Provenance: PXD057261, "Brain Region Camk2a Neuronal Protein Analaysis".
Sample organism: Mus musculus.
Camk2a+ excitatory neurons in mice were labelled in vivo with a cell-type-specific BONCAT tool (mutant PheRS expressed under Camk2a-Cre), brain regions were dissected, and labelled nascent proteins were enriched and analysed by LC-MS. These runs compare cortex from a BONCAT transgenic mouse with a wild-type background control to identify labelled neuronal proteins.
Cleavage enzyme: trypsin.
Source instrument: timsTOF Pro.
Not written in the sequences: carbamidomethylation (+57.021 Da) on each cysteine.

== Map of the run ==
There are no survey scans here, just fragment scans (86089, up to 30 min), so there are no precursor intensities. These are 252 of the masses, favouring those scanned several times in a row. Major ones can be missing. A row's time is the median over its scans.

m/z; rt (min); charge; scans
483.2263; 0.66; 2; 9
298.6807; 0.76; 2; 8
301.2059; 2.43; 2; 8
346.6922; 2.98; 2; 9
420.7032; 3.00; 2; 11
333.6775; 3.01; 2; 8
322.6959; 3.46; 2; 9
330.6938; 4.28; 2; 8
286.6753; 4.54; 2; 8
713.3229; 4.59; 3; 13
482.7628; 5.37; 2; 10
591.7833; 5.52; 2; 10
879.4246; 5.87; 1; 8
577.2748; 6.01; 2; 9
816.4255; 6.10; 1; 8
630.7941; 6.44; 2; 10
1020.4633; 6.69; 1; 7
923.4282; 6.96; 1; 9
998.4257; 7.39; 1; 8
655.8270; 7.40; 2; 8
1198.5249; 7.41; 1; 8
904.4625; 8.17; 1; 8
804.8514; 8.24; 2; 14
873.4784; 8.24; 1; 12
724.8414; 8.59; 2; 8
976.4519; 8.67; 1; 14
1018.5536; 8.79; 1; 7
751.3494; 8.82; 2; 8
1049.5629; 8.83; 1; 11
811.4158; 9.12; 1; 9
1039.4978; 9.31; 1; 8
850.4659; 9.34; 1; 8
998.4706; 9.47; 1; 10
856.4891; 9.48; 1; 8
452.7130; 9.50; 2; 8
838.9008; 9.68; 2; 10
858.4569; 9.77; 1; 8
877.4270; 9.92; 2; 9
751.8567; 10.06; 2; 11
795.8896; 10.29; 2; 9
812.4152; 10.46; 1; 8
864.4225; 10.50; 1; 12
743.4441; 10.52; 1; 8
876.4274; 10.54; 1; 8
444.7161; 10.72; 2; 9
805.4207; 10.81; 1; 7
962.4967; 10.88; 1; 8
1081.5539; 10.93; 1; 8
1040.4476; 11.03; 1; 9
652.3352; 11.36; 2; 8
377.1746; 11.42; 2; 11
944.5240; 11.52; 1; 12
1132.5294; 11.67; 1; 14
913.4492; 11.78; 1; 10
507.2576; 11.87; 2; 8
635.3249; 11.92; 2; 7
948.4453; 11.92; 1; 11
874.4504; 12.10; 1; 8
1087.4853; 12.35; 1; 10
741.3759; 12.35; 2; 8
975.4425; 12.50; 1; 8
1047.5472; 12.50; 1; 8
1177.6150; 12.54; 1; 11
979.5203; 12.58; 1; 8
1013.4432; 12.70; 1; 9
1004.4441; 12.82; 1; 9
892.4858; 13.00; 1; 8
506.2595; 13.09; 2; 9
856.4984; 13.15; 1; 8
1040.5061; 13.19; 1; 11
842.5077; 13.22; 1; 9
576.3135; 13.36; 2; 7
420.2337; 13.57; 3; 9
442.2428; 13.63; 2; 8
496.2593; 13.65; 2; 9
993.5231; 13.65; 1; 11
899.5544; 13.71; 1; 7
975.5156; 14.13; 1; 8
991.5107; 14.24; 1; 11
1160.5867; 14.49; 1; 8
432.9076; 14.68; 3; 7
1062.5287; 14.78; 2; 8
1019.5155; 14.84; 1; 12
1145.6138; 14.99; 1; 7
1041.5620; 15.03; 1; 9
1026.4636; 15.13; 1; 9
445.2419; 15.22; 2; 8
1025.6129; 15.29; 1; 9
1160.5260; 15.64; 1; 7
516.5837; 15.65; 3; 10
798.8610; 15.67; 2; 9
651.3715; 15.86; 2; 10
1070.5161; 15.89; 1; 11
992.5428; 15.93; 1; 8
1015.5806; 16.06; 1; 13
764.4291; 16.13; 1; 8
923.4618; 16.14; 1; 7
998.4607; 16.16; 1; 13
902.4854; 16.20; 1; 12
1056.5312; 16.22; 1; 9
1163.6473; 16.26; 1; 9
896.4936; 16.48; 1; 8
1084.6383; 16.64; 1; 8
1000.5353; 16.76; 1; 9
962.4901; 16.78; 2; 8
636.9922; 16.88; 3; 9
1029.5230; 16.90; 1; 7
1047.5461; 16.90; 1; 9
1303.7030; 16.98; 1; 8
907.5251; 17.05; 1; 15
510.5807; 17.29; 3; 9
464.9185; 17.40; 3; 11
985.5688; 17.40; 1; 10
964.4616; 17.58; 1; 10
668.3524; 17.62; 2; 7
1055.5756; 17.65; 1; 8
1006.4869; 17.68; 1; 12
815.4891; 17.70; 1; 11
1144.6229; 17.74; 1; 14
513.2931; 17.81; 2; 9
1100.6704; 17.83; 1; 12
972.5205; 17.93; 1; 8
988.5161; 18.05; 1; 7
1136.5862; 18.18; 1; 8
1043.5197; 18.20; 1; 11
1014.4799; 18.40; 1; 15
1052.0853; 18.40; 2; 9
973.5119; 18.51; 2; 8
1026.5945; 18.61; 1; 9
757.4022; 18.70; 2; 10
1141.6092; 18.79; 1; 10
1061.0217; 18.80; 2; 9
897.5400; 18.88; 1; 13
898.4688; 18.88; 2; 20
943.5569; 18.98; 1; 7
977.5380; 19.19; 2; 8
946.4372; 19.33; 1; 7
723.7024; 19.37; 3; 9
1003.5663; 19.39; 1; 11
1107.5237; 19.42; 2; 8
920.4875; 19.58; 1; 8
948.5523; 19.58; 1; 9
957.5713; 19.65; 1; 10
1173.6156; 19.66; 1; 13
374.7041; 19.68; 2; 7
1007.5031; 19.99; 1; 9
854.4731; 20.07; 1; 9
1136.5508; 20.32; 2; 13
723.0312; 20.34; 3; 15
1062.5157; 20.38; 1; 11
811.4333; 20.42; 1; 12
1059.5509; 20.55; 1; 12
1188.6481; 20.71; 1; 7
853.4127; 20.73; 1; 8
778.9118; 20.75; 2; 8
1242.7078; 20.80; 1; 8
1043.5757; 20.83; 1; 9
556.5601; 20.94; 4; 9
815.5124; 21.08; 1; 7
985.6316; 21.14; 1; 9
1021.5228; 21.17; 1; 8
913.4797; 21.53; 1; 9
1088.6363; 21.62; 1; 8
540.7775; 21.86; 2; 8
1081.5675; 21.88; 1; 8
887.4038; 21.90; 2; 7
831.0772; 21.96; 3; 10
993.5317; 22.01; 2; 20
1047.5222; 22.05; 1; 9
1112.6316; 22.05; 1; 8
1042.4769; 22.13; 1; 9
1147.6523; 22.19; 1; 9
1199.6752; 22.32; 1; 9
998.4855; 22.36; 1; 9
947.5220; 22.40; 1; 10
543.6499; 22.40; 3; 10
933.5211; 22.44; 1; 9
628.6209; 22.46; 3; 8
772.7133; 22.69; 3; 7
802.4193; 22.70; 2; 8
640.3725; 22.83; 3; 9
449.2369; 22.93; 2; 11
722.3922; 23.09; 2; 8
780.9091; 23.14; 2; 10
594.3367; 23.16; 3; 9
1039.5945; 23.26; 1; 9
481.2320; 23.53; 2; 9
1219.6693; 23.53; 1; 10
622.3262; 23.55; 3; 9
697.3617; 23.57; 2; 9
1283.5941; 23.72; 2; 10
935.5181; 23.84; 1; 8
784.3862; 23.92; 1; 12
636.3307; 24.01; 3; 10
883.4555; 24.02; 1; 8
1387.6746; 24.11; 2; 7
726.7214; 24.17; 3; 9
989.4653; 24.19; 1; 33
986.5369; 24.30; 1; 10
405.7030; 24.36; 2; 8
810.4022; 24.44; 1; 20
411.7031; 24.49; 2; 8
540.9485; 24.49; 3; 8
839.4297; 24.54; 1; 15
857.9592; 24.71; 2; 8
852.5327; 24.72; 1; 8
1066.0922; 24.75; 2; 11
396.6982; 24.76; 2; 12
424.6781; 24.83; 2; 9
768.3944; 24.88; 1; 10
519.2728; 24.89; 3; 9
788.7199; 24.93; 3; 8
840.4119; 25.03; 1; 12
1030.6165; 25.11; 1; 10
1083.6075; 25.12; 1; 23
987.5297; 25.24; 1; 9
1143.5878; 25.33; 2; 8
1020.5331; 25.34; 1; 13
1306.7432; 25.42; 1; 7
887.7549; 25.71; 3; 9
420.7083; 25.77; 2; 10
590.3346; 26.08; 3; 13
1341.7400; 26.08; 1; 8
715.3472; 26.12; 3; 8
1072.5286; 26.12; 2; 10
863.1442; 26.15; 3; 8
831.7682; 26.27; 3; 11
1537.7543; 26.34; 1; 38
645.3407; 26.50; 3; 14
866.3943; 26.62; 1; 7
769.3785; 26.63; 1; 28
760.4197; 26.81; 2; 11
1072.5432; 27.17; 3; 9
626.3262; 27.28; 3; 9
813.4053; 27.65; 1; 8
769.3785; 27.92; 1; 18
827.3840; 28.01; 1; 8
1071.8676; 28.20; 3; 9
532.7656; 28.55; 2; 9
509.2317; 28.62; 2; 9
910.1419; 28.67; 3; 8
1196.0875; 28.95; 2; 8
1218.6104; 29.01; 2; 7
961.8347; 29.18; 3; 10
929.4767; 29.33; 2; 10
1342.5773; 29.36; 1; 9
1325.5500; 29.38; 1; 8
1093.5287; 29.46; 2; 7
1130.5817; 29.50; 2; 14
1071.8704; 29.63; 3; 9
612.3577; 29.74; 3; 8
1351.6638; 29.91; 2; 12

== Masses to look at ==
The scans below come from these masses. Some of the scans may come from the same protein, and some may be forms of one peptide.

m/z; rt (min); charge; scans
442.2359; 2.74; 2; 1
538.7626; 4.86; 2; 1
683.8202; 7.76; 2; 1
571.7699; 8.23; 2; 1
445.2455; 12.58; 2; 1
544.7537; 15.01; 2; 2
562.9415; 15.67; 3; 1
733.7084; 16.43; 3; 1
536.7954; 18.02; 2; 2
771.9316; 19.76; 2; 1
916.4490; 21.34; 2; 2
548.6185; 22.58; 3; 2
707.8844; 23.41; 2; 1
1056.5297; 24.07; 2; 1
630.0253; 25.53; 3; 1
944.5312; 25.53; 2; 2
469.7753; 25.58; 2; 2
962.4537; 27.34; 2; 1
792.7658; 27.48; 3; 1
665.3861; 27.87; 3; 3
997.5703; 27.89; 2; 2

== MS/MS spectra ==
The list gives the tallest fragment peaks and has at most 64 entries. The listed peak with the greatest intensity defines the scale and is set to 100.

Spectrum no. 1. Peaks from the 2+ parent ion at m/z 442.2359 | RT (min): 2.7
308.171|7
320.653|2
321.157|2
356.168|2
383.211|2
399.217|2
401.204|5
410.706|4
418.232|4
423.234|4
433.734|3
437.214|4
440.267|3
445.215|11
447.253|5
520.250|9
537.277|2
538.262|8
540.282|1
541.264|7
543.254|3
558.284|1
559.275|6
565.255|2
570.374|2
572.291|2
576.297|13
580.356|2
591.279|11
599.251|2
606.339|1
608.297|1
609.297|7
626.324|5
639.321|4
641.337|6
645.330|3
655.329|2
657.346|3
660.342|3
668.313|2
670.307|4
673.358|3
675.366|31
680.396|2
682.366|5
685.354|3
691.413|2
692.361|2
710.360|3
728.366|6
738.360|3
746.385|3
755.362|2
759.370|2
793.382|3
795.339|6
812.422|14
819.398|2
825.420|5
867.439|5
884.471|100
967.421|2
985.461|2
What it could be:
1) AHVETAQK: 0.99
Peak labels:
308.171 → b3
401.204 → internal-VETA
437.214 → b4
447.253 → y4
520.250 → b5-H2O
538.262 → b5
558.284 → y5-H2O
559.275 → y5-NH3
576.297 → y5
609.297 → b6
675.366 → y6
812.422 → y7
Likely also present: RSSNPPAR, 2+, precursor 442.74. Ions: b4 445.215, b6 639.321, y6 641.337, b7 710.360, y7 728.366

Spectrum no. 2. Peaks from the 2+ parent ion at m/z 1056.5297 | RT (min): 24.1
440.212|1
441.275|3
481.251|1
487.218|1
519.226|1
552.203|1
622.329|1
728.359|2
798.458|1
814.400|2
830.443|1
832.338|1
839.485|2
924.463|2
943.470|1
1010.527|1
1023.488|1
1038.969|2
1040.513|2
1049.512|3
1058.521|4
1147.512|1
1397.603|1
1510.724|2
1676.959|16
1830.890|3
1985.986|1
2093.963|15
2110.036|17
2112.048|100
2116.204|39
What it could be:
1) AGIEDIETLENLSLDQHSK: 0.60
Peak labels:
481.251 → y4-H2O
728.359 → b7
814.400 → y7
924.463 → b9-H2O
2112.048 → precursor

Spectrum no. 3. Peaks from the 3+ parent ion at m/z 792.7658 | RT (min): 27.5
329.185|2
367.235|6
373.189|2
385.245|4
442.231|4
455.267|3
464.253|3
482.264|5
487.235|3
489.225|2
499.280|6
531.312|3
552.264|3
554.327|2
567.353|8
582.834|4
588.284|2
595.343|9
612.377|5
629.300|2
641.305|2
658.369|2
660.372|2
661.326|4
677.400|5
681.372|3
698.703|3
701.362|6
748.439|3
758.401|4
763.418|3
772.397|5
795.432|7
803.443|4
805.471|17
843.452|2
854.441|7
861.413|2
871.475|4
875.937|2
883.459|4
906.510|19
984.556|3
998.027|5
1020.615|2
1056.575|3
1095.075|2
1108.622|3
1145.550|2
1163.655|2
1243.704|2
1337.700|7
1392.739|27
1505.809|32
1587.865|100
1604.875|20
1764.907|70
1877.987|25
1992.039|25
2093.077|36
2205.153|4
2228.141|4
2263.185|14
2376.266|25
What it could be:
1) LGITNLCVIGGDGSLTGANLFRK: 0.99
Peak labels:
329.185 → internal-ITN
367.235 → b4-H2O
373.189 → internal-LCV
385.245 → b4
482.264 → b5-NH3
487.235 → internal-NLCV
499.280 → b5
595.343 → b6-NH3
612.377 → b6
660.372 → y5-NH3
677.400 → y5
748.439 → y6
772.397 → b7
805.471 → y7
854.441 → b8-NH3
871.475 → b8
906.510 → y8
984.556 → b9
1095.075 → y21-NH3 2+
1163.655 → y11
1392.739 → y14
1505.809 → y15
1587.865 → y16-NH3
1604.875 → y16
1764.907 → y17
1877.987 → y18
1992.039 → y19
2093.077 → y20
2263.185 → y22
2376.266 → precursor

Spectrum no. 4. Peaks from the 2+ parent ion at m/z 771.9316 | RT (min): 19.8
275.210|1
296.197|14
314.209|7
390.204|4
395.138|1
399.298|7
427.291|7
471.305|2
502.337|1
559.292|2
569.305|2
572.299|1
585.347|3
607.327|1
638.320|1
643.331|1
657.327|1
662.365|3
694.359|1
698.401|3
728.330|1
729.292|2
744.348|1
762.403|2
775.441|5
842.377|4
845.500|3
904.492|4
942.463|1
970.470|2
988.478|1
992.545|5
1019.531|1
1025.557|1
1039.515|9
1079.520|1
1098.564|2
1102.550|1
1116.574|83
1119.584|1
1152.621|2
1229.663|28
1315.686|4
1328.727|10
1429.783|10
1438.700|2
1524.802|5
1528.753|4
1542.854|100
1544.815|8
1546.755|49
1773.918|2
What it could be:
1) LTVLPDELCNLKK: 0.99
Peak labels:
275.210 → y2
296.197 → b3-H2O
314.209 → b3
399.298 → a4
427.291 → b4
502.337 → y4
662.365 → y5
729.292 → internal-PDELCN
775.441 → y6
904.492 → y7
1019.531 → y8
1098.564 → y9-H2O
1116.574 → y9
1229.663 → y10
1328.727 → y11
1429.783 → y12
1542.854 → precursor

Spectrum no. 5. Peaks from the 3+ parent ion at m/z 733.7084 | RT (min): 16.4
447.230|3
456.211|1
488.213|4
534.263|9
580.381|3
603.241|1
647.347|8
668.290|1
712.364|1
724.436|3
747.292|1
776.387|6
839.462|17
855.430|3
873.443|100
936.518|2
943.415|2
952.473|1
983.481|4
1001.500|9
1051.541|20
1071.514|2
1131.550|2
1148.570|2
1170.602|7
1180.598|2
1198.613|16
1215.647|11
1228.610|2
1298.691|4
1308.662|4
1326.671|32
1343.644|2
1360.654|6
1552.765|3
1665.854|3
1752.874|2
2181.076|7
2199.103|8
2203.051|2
What it could be:
1) VGVKPVGSDPDFQPELSGAGSR: 0.99
Peak labels:
447.230 → y5
456.211 → internal-PVGSD
488.213 → internal-PDFQ
534.263 → y6
580.381 → b6
647.347 → y7
712.364 → b14 2+
724.436 → b8
776.387 → y8
839.462 → b9
855.430 → y9-H2O
873.443 → y9
936.518 → b10
1001.500 → y10
1051.541 → b11
1131.550 → y11-NH3
1148.570 → y11
1180.598 → b12-H2O
1198.613 → b12
1308.662 → b13-H2O
1326.671 → b13
1360.654 → y13
1552.765 → b15
1665.854 → b16
1752.874 → b17
2199.103 → precursor

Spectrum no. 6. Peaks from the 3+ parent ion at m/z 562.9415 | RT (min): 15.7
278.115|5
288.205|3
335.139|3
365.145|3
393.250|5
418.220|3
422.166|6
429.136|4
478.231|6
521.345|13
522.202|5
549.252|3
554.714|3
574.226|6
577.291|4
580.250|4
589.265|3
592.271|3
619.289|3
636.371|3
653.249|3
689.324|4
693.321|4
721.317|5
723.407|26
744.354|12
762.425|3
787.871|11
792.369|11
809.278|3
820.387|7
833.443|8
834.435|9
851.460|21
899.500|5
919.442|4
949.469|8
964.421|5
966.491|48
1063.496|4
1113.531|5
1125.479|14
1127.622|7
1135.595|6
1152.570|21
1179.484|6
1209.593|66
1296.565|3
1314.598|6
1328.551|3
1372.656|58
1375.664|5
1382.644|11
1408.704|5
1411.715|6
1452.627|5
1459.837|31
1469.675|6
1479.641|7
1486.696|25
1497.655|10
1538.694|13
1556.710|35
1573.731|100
What it could be:
1) ISNYGWDQSDKFVK: 0.99
Peak labels:
278.115 → internal-NY
365.145 → internal-SNY
393.250 → y3
422.166 → internal-SNYG
478.231 → b4
521.345 → y4
522.202 → internal-YGWD
636.371 → y5
723.407 → y6
834.435 → y7-NH3
851.460 → y7
949.469 → y8-NH3
964.421 → b8
966.491 → y8
1152.570 → y9
1209.593 → y10
1372.656 → y11
1469.675 → y12-NH3
1486.696 → y12
1556.710 → y13-NH3
1573.731 → y13

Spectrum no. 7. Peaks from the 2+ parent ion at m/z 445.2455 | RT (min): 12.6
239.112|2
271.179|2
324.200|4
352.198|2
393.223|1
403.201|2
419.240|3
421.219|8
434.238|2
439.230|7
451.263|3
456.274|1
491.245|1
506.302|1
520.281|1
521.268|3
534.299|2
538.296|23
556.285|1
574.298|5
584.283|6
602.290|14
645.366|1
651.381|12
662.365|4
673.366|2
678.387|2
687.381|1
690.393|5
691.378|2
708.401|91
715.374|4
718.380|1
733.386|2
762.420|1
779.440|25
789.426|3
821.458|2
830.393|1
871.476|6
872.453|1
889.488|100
What it could be: unassigned

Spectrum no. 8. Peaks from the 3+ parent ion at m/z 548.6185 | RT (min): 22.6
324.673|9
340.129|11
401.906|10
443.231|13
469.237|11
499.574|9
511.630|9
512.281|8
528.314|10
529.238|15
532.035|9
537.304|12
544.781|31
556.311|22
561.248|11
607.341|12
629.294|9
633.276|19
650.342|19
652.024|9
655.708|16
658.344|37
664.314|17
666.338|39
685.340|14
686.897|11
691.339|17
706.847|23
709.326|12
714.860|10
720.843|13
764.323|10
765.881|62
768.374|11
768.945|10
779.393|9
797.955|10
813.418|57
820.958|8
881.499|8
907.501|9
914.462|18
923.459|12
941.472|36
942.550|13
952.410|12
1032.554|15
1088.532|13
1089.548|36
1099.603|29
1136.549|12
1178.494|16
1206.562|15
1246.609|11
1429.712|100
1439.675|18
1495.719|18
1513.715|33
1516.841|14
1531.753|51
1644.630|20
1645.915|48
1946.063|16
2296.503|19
What it could be:
1) ITNNLFQFEFKDK: 0.99
Peak labels:
324.673 → y5-H2O 2+
443.231 → b4
528.314 → a5
537.304 → y4
544.781 → y8 2+
556.311 → b5
658.344 → y10 2+
666.338 → y5
706.847 → y11-NH3 2+
765.881 → y12 2+
813.418 → y6
923.459 → y7-H2O
941.472 → y7
1088.532 → y8
1089.548 → b9-H2O
1429.712 → y11
1513.715 → y12-NH3

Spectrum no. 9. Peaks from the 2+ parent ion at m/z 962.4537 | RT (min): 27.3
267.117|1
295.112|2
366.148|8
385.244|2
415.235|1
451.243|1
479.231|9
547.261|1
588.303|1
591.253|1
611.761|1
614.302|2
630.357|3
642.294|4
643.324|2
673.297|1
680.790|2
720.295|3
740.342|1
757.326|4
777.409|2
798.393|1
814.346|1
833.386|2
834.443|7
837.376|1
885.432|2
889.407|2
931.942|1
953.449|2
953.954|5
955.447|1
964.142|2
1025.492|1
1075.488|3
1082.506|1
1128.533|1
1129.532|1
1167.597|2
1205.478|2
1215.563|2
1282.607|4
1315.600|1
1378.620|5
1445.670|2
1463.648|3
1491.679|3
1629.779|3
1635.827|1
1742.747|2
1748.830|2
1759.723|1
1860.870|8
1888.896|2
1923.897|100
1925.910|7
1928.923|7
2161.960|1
What it could be:
1) M(ox)FAIYDGFEGFANGQIK: 0.99
Peak labels:
267.117 → a2
295.112 → b2
366.148 → b3
415.235 → b4-CH4SO
479.231 → b4
547.261 → y10-NH3 2+
614.302 → a5
630.357 → y6
642.294 → b5
757.326 → b6
814.346 → b7
834.443 → y8
953.449 → precursor-H2O 2+
953.954 → precursor-NH3 2+
1167.597 → y11
1282.607 → y12
1445.670 → y13
1629.779 → y15
1923.897 → precursor
Likely also present: REDDFLNNAM(ox)SSLYSGWSSFTTGASK, 3+, precursor 963.11. Ions: y9 885.432, y11 1128.533, y12 1215.563, y13 1378.620

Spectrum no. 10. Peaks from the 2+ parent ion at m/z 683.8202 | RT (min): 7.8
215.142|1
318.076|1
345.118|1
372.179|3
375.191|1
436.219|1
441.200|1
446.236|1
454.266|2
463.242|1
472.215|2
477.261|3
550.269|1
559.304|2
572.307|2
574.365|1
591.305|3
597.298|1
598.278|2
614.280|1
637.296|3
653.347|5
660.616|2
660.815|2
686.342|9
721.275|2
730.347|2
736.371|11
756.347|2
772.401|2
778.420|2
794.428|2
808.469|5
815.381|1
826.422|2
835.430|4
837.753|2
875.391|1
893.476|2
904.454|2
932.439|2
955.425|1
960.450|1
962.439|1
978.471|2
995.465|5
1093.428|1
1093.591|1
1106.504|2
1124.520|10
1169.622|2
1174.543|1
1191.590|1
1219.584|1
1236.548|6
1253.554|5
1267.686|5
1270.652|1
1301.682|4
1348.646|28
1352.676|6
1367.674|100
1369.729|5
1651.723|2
What it could be:
1) IEECVVCSDKK: 0.99
Peak labels:
215.142 → a2
372.179 → b3
477.261 → y4
637.296 → y5
730.347 → b6
736.371 → y6
835.430 → y7
995.465 → y8
1106.504 → y9-H2O
1124.520 → y9
1236.548 → y10-NH3
1253.554 → y10

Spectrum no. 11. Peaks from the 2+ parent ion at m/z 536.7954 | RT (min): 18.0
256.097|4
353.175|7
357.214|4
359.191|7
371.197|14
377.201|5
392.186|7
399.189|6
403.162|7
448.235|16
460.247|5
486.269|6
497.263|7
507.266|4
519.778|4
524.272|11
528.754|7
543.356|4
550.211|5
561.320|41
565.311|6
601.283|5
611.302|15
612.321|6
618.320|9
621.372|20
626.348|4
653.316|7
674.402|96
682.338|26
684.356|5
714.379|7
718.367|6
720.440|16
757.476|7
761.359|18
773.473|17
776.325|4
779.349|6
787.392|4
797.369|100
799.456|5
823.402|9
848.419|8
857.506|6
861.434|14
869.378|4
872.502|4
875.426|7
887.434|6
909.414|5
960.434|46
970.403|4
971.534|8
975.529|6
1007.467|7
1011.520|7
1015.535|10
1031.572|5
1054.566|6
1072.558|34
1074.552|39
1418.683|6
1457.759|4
What it could be:
1) TD(-h2o)TVIILCR: 0.45
2) TDT(-h2o)VIILCR: 0.35
3) T(-h2o)DTVIILCR: 0.10
Peak labels, assuming the first:
399.189 → b4
448.235 → y3
486.269 → y8 2+
561.320 → y4
674.402 → y5
773.473 → y6
971.534 → y8

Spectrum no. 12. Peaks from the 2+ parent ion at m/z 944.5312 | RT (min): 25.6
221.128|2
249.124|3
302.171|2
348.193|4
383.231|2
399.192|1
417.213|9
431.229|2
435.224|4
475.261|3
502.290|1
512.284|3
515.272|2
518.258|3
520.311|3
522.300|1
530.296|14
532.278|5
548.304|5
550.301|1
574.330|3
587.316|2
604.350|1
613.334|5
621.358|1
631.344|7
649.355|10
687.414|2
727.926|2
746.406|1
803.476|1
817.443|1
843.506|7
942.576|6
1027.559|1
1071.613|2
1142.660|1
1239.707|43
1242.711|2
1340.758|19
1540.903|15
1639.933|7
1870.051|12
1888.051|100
What it could be:
1) TFVSITPAEVGVLVGKDR: 0.99
Peak labels:
221.128 → a2
249.124 → b2
302.171 → internal-SIT
348.193 → b3
383.231 → internal-ITPA
417.213 → b4-H2O
435.224 → b4
475.261 → y4
520.311 → a5
530.296 → b5-H2O
548.304 → b5
574.330 → y5
621.358 → a6
631.344 → b6-H2O
649.355 → b6
687.414 → y6
746.406 → b7
817.443 → b8
843.506 → y8
942.576 → y9
1027.559 → b10-H2O
1071.613 → y10
1142.660 → y11
1239.707 → y12
1340.758 → y13
1639.933 → y16
1888.051 → precursor

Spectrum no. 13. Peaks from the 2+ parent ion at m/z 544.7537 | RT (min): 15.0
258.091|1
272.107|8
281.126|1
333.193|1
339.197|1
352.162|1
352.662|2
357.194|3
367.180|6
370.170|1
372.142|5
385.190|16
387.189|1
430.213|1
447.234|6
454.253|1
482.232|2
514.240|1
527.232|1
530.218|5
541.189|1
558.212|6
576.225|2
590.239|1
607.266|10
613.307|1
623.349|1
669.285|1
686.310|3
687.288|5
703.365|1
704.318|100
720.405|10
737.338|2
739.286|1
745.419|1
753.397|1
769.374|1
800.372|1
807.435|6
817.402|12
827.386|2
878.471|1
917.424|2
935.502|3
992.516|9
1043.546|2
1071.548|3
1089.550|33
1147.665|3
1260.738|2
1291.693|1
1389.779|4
What it could be:
1) GMPVEEDVGR: 0.40
Peak labels:
352.662 → y6 2+
357.194 → a4
367.180 → b4-H2O
385.190 → b4
514.240 → b5
686.310 → y6-H2O
687.288 → y6-NH3
704.318 → y6

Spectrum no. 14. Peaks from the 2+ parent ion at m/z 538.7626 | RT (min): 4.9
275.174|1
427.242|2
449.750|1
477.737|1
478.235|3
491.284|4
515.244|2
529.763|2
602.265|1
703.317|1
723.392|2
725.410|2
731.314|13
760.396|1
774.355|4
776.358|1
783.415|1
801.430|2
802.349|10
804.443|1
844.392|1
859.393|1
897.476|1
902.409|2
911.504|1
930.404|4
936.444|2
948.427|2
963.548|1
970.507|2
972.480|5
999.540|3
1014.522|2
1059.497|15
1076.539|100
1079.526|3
What it could be:
1) RCPTSEAQK: 0.99
Peak labels:
275.174 → y2
515.244 → b4
529.763 → precursor-H2O 2+
602.265 → b5
703.317 → a6
731.314 → b6
760.396 → y7
774.355 → a7
802.349 → b7
902.409 → y8-H2O
930.404 → b8

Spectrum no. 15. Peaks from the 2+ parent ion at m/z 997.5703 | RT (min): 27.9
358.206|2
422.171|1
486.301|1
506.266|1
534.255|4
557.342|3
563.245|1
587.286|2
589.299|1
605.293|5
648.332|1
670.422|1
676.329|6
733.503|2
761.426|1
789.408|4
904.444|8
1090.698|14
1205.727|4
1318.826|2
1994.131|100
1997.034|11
What it could be:
1) LSDFAAALDPPLLIAKPNK: 0.99
Peak labels:
358.206 → y3
486.301 → y4
534.255 → b5
557.342 → y5
587.286 → b6-H2O
605.293 → b6
648.332 → a7
670.422 → y6
676.329 → b7
789.408 → b8
904.444 → b9
1090.698 → y10
1205.727 → y11
1318.826 → y12
1994.131 → precursor

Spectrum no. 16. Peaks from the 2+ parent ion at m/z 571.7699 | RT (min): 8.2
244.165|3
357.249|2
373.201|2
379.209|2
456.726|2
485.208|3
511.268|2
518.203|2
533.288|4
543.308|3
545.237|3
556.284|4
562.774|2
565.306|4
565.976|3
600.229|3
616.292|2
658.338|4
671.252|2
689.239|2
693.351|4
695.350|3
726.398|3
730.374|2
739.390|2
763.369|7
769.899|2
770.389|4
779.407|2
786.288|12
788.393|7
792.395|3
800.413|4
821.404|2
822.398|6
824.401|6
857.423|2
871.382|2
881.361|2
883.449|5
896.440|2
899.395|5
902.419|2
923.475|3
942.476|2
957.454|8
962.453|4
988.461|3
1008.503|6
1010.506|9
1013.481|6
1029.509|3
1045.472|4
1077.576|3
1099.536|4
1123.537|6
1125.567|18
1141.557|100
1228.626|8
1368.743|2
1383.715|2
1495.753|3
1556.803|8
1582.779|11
What it could be:
1) PGSNEDADIPK: 0.90
Peak labels:
244.165 → y2
357.249 → y3
485.208 → b5
543.308 → y5
562.774 → precursor-H2O 2+
600.229 → b6
658.338 → y6
671.252 → b7
786.288 → b8
881.361 → b9-H2O
988.461 → y9
1045.472 → y10

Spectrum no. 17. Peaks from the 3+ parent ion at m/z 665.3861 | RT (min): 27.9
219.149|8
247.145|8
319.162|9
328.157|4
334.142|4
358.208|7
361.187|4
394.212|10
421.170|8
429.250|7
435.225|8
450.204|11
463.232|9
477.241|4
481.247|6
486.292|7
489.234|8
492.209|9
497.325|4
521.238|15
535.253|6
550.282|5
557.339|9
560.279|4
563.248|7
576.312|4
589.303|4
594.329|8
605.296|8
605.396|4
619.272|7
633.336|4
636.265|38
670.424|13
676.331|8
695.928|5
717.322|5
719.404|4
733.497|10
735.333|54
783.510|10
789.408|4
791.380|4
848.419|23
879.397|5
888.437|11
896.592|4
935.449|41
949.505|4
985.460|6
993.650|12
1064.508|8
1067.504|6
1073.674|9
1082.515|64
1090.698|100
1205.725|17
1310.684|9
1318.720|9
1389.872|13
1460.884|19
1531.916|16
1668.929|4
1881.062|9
The same neutral mass as scan 15, at another charge and at about the same time. The peaks in common include scan 15's b6, b7, b8, y3, y5, y6, y10 and y11.
What it could be:
1) LSDFAAALDPPLLIAKPNK: 0.99
Peak labels:
334.142 → internal-DFA
358.208 → y3
361.187 → internal-FAAA
421.170 → internal-SDFA
497.325 → y9 2+
557.339 → y5
605.296 → b6
670.424 → y6
676.331 → b7
783.510 → y7
789.408 → b8
896.592 → y8
993.650 → y9
1073.674 → y10-NH3
1090.698 → y10
1205.725 → y11
1460.884 → y14
1531.916 → y15
1881.062 → y18

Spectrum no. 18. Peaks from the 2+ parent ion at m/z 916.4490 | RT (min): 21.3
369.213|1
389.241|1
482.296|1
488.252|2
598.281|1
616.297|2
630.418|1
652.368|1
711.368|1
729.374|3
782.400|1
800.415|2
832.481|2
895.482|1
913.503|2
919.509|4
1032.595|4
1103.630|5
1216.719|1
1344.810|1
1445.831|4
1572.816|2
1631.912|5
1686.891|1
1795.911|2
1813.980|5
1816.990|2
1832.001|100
What it could be:
1) (fo)-AIGVLTSGGDAQGM(ox)NAAVR: 0.35
Peak labels:
369.213 → b4
482.296 → b5
652.368 → b7-H2O

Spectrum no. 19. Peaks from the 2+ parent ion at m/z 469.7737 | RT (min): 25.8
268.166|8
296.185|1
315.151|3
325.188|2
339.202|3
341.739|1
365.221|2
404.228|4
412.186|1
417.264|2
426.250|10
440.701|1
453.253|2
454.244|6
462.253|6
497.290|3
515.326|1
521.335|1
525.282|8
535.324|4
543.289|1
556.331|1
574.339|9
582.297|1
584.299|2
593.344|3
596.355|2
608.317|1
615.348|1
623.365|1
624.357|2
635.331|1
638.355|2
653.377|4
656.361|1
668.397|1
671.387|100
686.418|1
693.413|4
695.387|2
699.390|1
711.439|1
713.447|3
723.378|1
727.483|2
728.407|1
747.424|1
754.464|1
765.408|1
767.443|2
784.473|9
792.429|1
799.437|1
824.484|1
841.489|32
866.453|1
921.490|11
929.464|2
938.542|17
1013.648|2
What it could be:
1) PGLPLGWAK: 0.99
Peak labels:
268.166 → b3
365.221 → b4
404.228 → y3
454.244 → internal-PLGW
525.282 → internal-PLGWA
535.324 → b6
574.339 → y5
671.387 → y6
767.443 → y7-NH3
784.473 → y7
792.429 → b8
841.489 → y8
938.542 → precursor

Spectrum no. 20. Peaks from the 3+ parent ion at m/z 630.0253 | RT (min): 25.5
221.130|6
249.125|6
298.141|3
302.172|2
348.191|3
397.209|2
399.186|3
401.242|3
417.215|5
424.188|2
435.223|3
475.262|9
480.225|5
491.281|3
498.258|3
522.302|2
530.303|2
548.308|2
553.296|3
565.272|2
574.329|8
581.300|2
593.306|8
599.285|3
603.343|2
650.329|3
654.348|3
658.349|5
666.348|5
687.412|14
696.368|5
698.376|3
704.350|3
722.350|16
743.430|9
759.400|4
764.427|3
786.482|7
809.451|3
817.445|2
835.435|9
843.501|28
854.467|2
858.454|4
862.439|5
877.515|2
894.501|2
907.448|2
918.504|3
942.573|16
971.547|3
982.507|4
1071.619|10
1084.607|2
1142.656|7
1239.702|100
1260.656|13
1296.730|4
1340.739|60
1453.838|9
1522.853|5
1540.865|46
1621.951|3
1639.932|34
The same neutral mass as scan 12, in a different charge state and at about the same time. Shared peaks include that scan's y6, y8, y9, y10, y11, y12, y13 and y16.
What it could be:
1) TFVSITPAEVGVLVGKDR: 0.99
Peak labels:
221.130 → a2
249.125 → b2
298.141 → internal-PAE
302.172 → internal-SIT
348.191 → b3
397.209 → internal-PAEV
399.186 → internal-TPAE
401.242 → internal-VSIT
417.215 → b4-H2O
435.223 → b4
475.262 → y4
530.303 → b5-H2O
548.308 → b5
553.296 → internal-PAEVGV
574.329 → y5
687.412 → y6
786.482 → y7
817.445 → b8
843.501 → y8
942.573 → y9
1071.619 → y10
1142.656 → y11
1239.702 → y12
1296.730 → b13-H2O
1340.739 → y13
1453.838 → y14
1522.853 → y15-H2O
1540.865 → y15
1639.932 → y16
Likely also present: EFFLELTM(ox)GR, 2+, precursor 629.81. Ions: b3 424.188, y4 480.225, y5 593.306, y6 722.350, y7 835.435, y8 982.507

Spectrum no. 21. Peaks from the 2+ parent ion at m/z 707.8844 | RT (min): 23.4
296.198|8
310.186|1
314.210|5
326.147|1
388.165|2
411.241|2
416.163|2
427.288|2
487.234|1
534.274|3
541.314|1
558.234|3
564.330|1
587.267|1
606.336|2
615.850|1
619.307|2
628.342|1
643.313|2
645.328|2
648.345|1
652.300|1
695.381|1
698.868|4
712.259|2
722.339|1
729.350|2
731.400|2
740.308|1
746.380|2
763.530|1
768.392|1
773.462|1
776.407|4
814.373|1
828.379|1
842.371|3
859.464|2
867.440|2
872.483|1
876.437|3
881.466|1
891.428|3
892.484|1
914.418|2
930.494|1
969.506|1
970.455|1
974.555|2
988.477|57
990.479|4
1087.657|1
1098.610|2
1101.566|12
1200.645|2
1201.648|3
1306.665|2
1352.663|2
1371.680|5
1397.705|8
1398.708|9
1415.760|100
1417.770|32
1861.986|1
Compared with scan 4, this peptide measures about 128.09 Da lighter. Shared peaks include that scan's b3 and b4. Shifted by that mass: that scan's y5 to 534.274 (y4 here), y7 to 776.407 (y6 here), y8 to 891.428 (y7 here), y9 to 988.477 (y8 here), y10 to 1101.566 (y9 here).
What it could be:
1) LTVLPDELCNLK: 0.99
Peak labels:
296.198 → b3-H2O
314.210 → b3
388.165 → internal-LCN
427.288 → b4
534.274 → y4
698.868 → precursor-H2O 2+
776.407 → y6
891.428 → y7
970.455 → y8-H2O
988.477 → y8
1101.566 → y9
1200.645 → y10

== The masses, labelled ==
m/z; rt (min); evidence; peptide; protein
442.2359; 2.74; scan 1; AHVETAQK; Lrrc57
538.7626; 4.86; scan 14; RCPTSEAQK; Usp8
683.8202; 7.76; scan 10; IEECVVCSDKK; Mib1
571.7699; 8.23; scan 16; PGSNEDADIPK; Txnl1
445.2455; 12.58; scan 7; unknown; -
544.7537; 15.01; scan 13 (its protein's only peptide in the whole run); GMPVEEDVGR (only a guess); Slc38a7, if the peptide is right (rests on one peptide)
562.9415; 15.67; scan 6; ISNYGWDQSDKFVK; Cacybp
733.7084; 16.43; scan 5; VGVKPVGSDPDFQPELSGAGSR; Txnl1
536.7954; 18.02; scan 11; TD(-h2o)TVIILCR (site uncertain); Cacybp
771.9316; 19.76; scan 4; LTVLPDELCNLKK; Lrrc57
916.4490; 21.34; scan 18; (fo)-AIGVLTSGGDAQGM(ox)NAAVR (only a guess); Pfkp (or a close relative), if the peptide is right
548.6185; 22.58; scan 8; ITNNLFQFEFKDK; Lztr1
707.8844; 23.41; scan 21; LTVLPDELCNLK; Lrrc57
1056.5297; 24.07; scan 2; AGIEDIETLENLSLDQHSK (uncertain); Pdzd8, if the peptide is right
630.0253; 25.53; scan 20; TFVSITPAEVGVLVGKDR; Pfn1
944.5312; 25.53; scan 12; TFVSITPAEVGVLVGKDR; Pfn1
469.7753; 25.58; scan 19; PGLPLGWAK; Usp8
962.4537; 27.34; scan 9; M(ox)FAIYDGFEGFANGQIK; Pfkp
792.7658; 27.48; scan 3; LGITNLCVIGGDGSLTGANLFRK; Pfkp
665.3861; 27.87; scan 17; LSDFAAALDPPLLIAKPNK; Scn2a (or a close relative)
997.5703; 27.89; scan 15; LSDFAAALDPPLLIAKPNK; Scn2a (or a close relative)

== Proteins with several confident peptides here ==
- Scans 1, 4 and 21: 3 peptides of Leucine-rich repeat-containing protein 57 (Lrrc57, Q9D1G5). These scans cover residues 8-15 and 74-86 of its 239 residues.
- Scans 3 and 9: 2 peptides of ATP-dependent 6-phosphofructokinase, platelet type (Pfkp, Q9WUA3). These scans cover residues 116-138 and 442-458 of its 784 residues. Scan 18 may belong here too.
- Scans 5 and 16: 2 peptides of Thioredoxin-like protein 1 (Txnl1, Q8CDN6). These scans cover residues 2-23 and 111-121 of its 289 residues.
- Scans 6 and 11: 2 peptides of Calcyclin-binding protein (Cacybp, Q9CXW3). These scans cover residues 76-89 and 148-156 of its 229 residues.
- Scans 14 and 19: 2 peptides of Ubiquitin carboxyl-terminal hydrolase 8 (Usp8, Q80U87). These scans cover residues 566-574 and 611-619 of its 1080 residues.